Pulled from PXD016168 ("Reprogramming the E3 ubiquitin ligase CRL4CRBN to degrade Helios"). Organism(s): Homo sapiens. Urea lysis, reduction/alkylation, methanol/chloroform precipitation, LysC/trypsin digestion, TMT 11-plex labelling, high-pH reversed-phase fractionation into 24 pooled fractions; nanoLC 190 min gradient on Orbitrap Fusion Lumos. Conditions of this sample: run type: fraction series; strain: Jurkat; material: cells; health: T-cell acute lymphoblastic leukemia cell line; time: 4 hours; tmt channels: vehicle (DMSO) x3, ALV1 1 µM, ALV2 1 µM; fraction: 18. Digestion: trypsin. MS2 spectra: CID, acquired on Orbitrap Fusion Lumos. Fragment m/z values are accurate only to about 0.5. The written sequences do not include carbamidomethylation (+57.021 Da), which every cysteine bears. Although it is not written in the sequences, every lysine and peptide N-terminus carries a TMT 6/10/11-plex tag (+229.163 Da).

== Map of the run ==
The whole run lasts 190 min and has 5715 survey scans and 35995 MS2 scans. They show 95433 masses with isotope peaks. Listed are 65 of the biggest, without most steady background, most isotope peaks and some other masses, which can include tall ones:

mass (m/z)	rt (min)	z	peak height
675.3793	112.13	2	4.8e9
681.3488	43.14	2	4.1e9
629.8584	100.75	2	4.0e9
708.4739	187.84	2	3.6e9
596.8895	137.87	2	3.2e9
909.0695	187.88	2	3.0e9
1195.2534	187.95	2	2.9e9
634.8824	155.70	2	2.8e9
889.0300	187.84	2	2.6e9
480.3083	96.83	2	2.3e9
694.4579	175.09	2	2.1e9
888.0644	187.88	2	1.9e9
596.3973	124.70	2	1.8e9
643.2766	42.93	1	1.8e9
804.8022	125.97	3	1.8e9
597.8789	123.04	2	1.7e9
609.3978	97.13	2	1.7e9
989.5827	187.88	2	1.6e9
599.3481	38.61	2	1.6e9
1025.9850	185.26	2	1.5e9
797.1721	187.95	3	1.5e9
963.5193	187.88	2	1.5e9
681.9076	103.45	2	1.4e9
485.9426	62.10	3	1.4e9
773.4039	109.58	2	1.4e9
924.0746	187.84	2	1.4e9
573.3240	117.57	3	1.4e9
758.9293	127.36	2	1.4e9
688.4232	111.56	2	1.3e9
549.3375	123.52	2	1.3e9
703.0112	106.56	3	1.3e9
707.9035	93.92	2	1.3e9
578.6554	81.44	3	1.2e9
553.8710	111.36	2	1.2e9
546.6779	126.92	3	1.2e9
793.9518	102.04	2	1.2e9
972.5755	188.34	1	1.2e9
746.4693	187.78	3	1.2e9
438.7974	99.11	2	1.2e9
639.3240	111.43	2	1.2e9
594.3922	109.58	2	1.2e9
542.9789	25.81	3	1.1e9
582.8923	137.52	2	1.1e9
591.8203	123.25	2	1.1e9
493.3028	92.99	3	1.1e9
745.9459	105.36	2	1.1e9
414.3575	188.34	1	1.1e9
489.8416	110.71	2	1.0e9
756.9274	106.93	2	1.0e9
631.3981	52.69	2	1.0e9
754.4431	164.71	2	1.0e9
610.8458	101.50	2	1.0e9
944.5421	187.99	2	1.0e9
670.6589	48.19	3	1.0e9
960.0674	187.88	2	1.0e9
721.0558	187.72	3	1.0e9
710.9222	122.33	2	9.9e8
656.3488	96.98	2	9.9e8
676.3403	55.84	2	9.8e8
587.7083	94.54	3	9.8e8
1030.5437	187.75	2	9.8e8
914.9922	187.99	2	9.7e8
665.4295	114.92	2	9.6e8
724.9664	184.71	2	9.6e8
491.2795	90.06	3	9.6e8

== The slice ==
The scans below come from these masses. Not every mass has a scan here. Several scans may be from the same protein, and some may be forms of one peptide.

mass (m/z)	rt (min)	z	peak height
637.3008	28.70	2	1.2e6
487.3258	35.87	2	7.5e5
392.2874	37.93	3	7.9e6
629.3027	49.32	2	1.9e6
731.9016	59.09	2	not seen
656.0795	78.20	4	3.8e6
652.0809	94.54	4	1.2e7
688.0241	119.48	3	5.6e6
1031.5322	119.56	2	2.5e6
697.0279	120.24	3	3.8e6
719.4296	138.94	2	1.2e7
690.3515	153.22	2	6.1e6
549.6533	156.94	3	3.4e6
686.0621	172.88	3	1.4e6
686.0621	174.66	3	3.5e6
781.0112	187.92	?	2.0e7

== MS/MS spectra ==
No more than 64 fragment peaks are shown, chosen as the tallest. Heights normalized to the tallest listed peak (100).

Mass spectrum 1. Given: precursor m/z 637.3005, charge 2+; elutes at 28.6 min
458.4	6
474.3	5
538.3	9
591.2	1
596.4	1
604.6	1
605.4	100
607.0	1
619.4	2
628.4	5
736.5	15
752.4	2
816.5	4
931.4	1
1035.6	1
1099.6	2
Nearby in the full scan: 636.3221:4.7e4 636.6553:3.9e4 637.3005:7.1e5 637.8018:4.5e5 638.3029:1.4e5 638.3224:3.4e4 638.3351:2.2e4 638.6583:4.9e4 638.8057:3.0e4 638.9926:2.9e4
Hits:
- LDYDSM(+15.99)ER (very strong)
Peak assignments:
m/z 458.4: b2
m/z 538.3: y4
m/z 628.4: parent-H2O++
m/z 736.5: b4
m/z 816.5: y6
m/z 1099.6: b7

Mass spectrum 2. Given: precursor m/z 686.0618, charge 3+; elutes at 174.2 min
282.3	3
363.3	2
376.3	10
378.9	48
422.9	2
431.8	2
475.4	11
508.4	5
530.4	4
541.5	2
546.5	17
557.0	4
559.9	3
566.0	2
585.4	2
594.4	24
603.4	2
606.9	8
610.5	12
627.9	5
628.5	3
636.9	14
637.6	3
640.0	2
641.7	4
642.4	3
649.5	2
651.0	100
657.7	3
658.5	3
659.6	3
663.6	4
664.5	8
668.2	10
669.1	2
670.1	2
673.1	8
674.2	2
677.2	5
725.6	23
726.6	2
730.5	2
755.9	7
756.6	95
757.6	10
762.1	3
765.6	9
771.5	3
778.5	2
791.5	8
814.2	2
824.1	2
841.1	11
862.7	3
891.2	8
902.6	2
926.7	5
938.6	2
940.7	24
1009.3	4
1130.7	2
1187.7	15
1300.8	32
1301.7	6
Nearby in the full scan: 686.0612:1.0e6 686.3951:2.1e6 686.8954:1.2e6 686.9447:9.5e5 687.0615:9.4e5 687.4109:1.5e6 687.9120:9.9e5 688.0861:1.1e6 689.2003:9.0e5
Hits:
- N(+0.98)GQSLGDLDGIPIAVK (strong)
- NGQ(+0.98)SLGDLDGIPIAVK (very weak)
Same sequence; the site is what is uncertain.
Peak assignments for the first candidate:
m/z 376.3: y1
m/z 378.9: y5++
m/z 475.4: y2
m/z 508.4: b8++
m/z 530.4: b3
m/z 546.5: y3
m/z 557.0: b9-H2O++
m/z 566.0: b9++
m/z 594.4: b10++
m/z 651.0: b11++
m/z 659.6: y4
m/z 730.5: b5
m/z 756.6: y5
m/z 757.6: y5 M+1
m/z 791.5: b14++
m/z 841.1: b15++
m/z 902.6: b7
m/z 926.7: y7
m/z 1130.7: b9
m/z 1187.7: b10
m/z 1300.8: b11
m/z 1301.7: b11 M+1

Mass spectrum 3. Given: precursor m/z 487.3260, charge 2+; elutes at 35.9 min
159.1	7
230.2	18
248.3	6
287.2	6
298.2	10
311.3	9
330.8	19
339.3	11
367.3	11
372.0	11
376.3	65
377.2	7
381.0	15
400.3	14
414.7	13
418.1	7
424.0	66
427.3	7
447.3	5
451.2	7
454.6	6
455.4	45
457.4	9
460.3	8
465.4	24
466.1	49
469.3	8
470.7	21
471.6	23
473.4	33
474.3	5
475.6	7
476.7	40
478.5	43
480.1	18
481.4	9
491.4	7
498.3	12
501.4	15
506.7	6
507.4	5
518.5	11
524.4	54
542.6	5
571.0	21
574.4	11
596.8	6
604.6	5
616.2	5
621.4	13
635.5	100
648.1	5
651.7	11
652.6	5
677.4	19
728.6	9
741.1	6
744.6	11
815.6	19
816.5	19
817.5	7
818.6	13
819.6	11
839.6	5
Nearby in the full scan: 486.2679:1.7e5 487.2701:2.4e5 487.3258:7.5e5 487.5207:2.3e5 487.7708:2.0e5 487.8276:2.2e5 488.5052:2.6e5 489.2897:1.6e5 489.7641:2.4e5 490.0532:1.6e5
Hits: no confident match

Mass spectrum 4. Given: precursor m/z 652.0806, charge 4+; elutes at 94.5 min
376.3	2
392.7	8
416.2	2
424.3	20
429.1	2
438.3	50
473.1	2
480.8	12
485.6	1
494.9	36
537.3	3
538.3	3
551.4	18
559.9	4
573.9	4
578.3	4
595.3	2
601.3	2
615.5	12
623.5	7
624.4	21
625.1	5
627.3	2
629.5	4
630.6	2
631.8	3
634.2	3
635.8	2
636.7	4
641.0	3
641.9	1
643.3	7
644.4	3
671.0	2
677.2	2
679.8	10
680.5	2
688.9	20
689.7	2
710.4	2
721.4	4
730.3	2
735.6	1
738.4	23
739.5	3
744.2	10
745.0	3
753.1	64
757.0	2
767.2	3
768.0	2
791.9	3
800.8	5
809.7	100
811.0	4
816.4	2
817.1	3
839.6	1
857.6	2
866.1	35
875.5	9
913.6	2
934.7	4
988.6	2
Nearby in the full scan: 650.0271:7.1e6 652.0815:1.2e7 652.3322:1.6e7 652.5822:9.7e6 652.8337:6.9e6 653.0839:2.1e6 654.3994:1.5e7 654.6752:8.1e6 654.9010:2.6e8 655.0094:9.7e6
Hits:
- CSTCHLLQETAFQRPQLMR (very strong)
Peak assignments:
m/z 438.3: b5++
m/z 494.9: b6++
m/z 551.4: b7++
m/z 573.9: y9++
m/z 578.3: b3
m/z 615.5: b8++ or y10-H2O++
m/z 624.4: y10++
m/z 679.8: b9++
m/z 688.9: y11++
m/z 738.4: b4
m/z 739.5: b4 M+1
m/z 744.2: y12-H2O++
m/z 753.1: y12++
m/z 809.7: y13++
m/z 866.1: y14++
m/z 875.5: b5
m/z 934.7: y15++

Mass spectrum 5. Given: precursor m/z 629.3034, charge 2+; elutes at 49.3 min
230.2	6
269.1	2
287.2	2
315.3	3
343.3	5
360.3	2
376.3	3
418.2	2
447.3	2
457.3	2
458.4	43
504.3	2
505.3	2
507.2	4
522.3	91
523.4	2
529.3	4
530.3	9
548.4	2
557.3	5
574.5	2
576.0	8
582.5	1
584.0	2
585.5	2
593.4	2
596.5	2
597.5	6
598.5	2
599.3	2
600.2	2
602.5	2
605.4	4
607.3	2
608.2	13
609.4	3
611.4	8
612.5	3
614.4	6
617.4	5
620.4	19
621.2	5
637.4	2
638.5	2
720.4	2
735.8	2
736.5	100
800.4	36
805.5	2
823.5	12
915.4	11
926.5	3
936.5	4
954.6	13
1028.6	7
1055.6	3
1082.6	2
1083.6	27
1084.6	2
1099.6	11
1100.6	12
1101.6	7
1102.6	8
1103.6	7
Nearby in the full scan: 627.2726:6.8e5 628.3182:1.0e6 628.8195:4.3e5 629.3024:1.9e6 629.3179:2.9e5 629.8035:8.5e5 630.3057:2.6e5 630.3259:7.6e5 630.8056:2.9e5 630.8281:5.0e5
Compared with scan 1, this peptide measures about 15.99 Da lighter. Shared peaks include that scan's b2 and b4. Moved by the same mass: that scan's b7 to 1083.6, y4 to 522.3, y6 to 800.4.
Hits:
- LDYDSMER (very strong)
Peak assignments:
m/z 315.3: a1
m/z 343.3: b1
m/z 458.4: b2
m/z 505.3: y4-NH3
m/z 522.3: y4
m/z 523.4: y4 M+1
m/z 593.4: a3
m/z 736.5: b4
m/z 800.4: y6
m/z 805.5: b5-H2O
m/z 823.5: b5
m/z 915.4: y7
m/z 926.5: a6
m/z 936.5: b6-H2O
m/z 954.6: b6
m/z 1055.6: a7
m/z 1083.6: b7
m/z 1084.6: b7 M+1

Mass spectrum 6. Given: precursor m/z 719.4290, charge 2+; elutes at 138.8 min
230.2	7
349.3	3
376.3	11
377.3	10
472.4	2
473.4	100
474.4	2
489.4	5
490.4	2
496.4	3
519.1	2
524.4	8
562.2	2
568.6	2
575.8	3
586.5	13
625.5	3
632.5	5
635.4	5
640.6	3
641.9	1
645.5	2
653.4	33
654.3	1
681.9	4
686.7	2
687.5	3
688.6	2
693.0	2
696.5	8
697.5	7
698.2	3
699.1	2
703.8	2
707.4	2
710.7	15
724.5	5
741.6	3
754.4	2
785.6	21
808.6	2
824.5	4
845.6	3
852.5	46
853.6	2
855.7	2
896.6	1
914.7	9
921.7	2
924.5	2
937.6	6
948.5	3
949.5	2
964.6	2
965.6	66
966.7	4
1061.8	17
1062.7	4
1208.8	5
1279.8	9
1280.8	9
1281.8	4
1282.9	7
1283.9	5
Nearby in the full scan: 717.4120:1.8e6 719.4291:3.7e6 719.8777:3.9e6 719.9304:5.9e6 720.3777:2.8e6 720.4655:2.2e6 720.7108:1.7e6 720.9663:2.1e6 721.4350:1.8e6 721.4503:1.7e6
Hits:
- FFEAQIPK (very strong)
Peak assignments:
m/z 349.3: a1
m/z 376.3: y1
m/z 377.3: b1
m/z 473.4: y2
m/z 474.4: y2 M+1
m/z 496.4: a2
m/z 524.4: b2
m/z 586.5: y3
m/z 625.5: a3
m/z 635.4: b3-H2O
m/z 653.4: b3
m/z 654.3: b3 M+1
m/z 710.7: parent-H2O++
m/z 724.5: b4
m/z 785.6: y5
m/z 824.5: a5
m/z 852.5: b5
m/z 853.6: b5 M+1
m/z 896.6: y6-H2O
m/z 914.7: y6
m/z 937.6: a6
m/z 965.6: b6
m/z 966.7: b6 M+1
m/z 1061.8: y7
m/z 1062.7: b7

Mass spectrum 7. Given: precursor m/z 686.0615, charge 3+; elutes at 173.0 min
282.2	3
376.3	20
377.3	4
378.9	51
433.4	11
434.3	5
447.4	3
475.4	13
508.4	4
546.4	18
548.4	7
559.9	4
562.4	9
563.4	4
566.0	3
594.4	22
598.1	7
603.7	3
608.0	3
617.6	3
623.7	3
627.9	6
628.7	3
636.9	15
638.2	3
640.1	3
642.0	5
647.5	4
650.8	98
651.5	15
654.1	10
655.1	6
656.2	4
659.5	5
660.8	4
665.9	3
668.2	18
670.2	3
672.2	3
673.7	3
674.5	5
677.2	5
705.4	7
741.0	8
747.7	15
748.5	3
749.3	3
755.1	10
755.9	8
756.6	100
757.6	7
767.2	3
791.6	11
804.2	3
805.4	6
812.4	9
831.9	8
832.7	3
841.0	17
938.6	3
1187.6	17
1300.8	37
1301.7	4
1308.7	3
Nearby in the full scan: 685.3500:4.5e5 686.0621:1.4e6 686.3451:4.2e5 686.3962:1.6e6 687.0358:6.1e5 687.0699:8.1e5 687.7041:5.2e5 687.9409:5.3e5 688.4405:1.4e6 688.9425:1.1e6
Same precursor as scan 2. Recurring here: that scan's b14++, b15++, y1, y2, y3, y4, y5 and y5++.
Hits:
- N(+0.98)GQSLGDLDGIPIAVK (moderate)
- NGQ(+0.98)SLGDLDGIPIAVK (very weak)
Same sequence; the site is what is uncertain.
Peak assignments for the first candidate:
m/z 376.3: y1
m/z 377.3: y1 M+1
m/z 378.9: y5++
m/z 475.4: y2
m/z 508.4: b8++
m/z 546.4: y3
m/z 594.4: b10++
m/z 650.8: b11++
m/z 659.5: y4
m/z 755.1: y13-H2O++
m/z 756.6: y5
m/z 757.6: y5 M+1
m/z 791.6: b14++
m/z 841.0: b15++
m/z 1187.6: b10
m/z 1300.8: b11
m/z 1301.7: b11 M+1

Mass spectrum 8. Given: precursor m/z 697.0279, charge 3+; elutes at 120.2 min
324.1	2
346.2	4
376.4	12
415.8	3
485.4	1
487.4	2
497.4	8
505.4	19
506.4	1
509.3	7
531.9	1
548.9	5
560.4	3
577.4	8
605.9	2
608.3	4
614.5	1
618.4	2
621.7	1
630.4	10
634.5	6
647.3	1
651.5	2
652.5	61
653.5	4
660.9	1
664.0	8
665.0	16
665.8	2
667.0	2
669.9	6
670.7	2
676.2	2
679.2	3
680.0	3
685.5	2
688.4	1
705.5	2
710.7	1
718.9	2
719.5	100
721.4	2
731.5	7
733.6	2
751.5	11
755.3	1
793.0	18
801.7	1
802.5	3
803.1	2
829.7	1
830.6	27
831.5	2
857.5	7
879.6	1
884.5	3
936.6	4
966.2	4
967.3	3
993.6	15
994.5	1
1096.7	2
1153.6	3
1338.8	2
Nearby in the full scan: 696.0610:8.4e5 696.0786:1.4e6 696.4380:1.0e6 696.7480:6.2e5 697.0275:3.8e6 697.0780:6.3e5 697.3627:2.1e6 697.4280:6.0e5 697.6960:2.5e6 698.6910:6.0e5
Hits:
- S(+27.99)SGEIVYCGQVFEK (weak)
- SS(+27.99)GEIVYCGQVFEK (weak)
Same sequence; the site is what is uncertain.
Peak assignments for the first candidate:
m/z 376.4: y1
m/z 497.4: b7++
m/z 505.4: y2
m/z 506.4: y2 M+1
m/z 548.9: y7++
m/z 577.4: b8++
m/z 605.9: b9++
m/z 618.4: b4
m/z 630.4: y8++
m/z 634.5: y3-H2O
m/z 652.5: y3
m/z 653.5: y3 M+1
m/z 669.9: b10++
m/z 680.0: y9++
m/z 719.5: b11++
m/z 731.5: b5
m/z 751.5: y4
m/z 793.0: b12++
m/z 802.5: a6
m/z 830.6: b6
m/z 831.5: b6 M+1
m/z 857.5: b13++
m/z 936.6: y6
m/z 993.6: b7
m/z 994.5: b7 M+1
m/z 1096.7: y7
m/z 1153.6: b8
m/z 1338.8: b10

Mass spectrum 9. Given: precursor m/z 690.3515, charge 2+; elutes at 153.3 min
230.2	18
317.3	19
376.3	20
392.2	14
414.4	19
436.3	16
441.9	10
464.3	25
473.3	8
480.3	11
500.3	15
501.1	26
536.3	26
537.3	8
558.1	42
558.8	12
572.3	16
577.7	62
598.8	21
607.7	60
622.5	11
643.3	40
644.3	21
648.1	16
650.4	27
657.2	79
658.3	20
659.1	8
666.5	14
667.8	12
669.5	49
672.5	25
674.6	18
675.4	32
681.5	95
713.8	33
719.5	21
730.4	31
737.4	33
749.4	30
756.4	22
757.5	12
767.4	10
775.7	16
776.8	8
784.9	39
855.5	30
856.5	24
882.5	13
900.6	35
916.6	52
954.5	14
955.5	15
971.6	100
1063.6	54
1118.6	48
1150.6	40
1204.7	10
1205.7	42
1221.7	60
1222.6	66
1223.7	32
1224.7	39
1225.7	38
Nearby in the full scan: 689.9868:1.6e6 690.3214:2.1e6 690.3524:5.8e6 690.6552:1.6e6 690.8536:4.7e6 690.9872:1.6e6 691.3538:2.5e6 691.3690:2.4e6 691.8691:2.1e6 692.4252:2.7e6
Hits:
- SFWSYAFSR (very strong)
Peak assignments:
m/z 317.3: b1
m/z 392.2: y3-NH3
m/z 436.3: a2
m/z 464.3: b2
m/z 480.3: y4
m/z 622.5: a3
m/z 643.3: y5
m/z 644.3: y5 M+1
m/z 650.4: b3
m/z 681.5: parent-H2O++
m/z 719.5: b4-H2O
m/z 730.4: y6
m/z 737.4: b4
m/z 882.5: b5-H2O
m/z 900.6: b5
m/z 916.6: y7
m/z 971.6: b6
m/z 1063.6: y8
m/z 1118.6: b7
m/z 1205.7: b8

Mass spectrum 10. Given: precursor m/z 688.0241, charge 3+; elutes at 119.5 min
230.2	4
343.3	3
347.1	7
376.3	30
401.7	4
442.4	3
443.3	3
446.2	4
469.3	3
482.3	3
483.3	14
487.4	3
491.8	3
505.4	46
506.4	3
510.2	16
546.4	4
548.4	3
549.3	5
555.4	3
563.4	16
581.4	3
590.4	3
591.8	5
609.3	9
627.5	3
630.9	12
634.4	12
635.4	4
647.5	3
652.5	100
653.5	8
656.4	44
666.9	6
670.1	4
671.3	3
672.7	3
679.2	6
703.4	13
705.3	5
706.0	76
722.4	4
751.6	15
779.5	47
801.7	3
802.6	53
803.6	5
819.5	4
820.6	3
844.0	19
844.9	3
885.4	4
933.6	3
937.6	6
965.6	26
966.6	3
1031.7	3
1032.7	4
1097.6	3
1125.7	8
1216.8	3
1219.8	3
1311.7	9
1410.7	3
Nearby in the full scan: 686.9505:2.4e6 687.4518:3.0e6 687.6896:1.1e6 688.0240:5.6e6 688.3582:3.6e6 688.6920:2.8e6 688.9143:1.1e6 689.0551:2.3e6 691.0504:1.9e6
Hits:
- SSGEIVYCGQ(+0.98)VFEK (very strong)
Peak assignments:
m/z 376.3: y1 or a2
m/z 443.3: b3-H2O
m/z 483.3: b7++
m/z 487.4: y2-H2O
m/z 505.4: y2
m/z 506.4: y2 M+1
m/z 549.3: y7++
m/z 563.4: b8++
m/z 590.4: b4
m/z 630.9: y8++
m/z 634.4: y3-H2O
m/z 647.5: b10-H2O++
m/z 652.5: y3
m/z 653.5: y3 M+1
m/z 656.4: b10++
m/z 703.4: b5
m/z 706.0: b11++
m/z 751.6: y4
m/z 779.5: b12++
m/z 801.7: y11++
m/z 802.6: b6
m/z 803.6: b6 M+1
m/z 844.0: b13++
m/z 937.6: y6
m/z 965.6: b7
m/z 966.6: b7 M+1
m/z 1097.6: y7
m/z 1125.7: b8
m/z 1311.7: b10
m/z 1410.7: b11

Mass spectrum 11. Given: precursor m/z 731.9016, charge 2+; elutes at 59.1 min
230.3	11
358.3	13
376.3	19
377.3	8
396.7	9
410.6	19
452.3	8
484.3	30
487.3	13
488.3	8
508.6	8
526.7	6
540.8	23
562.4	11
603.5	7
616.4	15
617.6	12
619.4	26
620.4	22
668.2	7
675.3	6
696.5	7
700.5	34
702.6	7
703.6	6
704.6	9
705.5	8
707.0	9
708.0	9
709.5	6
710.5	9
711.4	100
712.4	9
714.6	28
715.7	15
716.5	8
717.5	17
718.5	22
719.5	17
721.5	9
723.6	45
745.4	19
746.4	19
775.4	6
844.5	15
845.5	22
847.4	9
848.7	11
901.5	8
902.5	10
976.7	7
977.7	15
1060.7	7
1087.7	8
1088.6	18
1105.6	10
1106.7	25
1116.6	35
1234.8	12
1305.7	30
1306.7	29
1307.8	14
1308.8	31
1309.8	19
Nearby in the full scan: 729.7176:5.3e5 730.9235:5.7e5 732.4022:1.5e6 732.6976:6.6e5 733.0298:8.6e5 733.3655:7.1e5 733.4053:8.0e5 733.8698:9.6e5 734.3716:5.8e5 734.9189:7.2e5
Hits:
- QEEEVGWK (very strong)
Peak assignments:
m/z 358.3: b1
m/z 376.3: y1
m/z 487.3: b2
m/z 562.4: y2
m/z 616.4: b3
m/z 619.4: y3
m/z 718.5: y4
m/z 745.4: b4
m/z 844.5: b5
m/z 847.4: y5
m/z 901.5: b6
m/z 976.7: y6
m/z 1088.6: y7-NH3
m/z 1105.6: y7

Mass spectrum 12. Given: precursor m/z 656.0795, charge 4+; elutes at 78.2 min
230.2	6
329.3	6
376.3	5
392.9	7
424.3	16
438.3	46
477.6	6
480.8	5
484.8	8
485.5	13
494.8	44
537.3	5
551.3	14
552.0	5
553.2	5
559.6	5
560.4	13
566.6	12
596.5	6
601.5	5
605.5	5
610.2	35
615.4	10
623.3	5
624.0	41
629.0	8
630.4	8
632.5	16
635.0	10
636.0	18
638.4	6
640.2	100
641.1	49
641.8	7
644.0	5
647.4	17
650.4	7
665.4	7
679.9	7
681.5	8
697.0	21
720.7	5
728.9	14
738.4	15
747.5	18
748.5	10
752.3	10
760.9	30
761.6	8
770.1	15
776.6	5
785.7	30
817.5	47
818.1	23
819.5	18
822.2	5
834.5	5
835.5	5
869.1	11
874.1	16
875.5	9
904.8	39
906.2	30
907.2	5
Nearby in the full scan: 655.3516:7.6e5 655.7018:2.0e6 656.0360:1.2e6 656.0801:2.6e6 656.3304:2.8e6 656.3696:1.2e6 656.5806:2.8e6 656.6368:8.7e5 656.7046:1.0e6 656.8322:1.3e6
Relative to scan 4, the neutral mass is about 16.00 Da heavier. Recurring here: scan 4's b4, b5, b5++, b6++, b7++ and b9++. Moved by the same mass, divided by the ion's charge: that scan's y10++ to 632.5, y11++ to 697.0, y12++ to 760.9, y13++ to 817.5, y14++ to 874.1.
Hits:
- CSTCHLLQETAFQRPQLM(+15.99)R (strong)
Peak assignments:
m/z 438.3: b5++
m/z 494.8: b6++
m/z 551.3: b7++
m/z 560.4: b3-H2O
m/z 615.4: b8++
m/z 632.5: y10++
m/z 679.9: b9++
m/z 697.0: y11++
m/z 738.4: b4
m/z 760.9: y12++
m/z 817.5: y13++
m/z 874.1: y14++
m/z 875.5: b5

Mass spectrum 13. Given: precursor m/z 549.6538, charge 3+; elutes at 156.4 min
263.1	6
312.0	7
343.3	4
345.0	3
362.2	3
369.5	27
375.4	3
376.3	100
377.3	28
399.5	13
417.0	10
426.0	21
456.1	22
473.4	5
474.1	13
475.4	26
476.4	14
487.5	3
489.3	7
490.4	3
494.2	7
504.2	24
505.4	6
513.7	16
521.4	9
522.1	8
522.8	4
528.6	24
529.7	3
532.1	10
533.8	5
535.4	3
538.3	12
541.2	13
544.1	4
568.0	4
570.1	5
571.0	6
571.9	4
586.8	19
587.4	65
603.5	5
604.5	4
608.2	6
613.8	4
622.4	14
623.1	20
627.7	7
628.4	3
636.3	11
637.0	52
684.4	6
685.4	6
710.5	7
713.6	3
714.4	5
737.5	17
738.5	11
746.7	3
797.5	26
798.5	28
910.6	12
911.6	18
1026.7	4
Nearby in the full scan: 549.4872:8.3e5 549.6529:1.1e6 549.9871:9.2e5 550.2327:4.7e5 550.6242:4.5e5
Hits:
- IPDEIIDM(+15.99)VK (very strong)
Peak assignments:
m/z 343.3: b1
m/z 369.5: y4++
m/z 376.3: y1
m/z 377.3: y1 M+1
m/z 399.5: b5++
m/z 426.0: y5++
m/z 456.1: b6++
m/z 475.4: y2
m/z 513.7: b7++
m/z 586.8: b8++
m/z 622.4: y3
m/z 636.3: b9++
m/z 684.4: b4
m/z 737.5: y4
m/z 797.5: b5
m/z 910.6: b6

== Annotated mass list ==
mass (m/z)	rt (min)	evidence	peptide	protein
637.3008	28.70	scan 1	LDYDSM(+15.99)ER	FHOD1
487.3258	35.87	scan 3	not assigned	-
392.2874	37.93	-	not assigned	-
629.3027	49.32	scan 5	LDYDSMER	FHOD1
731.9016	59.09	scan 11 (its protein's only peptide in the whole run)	QEEEVGWK	PLAGL2 (rests on one peptide)
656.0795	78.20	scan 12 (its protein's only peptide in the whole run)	CSTCHLLQETAFQRPQLM(+15.99)R	RNF34 (rests on one peptide)
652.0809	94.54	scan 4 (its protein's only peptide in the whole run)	CSTCHLLQETAFQRPQLMR	RNF34 (rests on one peptide)
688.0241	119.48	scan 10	SSGEIVYCGQ(+0.98)VFEK	RPL18A
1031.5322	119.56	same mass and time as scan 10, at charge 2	SSGEIVYCGQ(+0.98)VFEK	RPL18A
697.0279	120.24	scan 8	S(+27.99)SGEIVYCGQVFEK (site uncertain)	RPL18A
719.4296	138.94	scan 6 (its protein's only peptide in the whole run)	FFEAQIPK	RPAP2 (rests on one peptide)
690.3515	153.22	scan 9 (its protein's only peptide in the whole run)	SFWSYAFSR	SLC43A3 (rests on one peptide)
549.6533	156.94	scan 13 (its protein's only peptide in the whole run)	IPDEIIDM(+15.99)VK	LSM4 (rests on one peptide)
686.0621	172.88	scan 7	N(+0.98)GQSLGDLDGIPIAVK (site uncertain)	QRSL1
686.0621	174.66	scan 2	N(+0.98)GQSLGDLDGIPIAVK (site uncertain)	QRSL1
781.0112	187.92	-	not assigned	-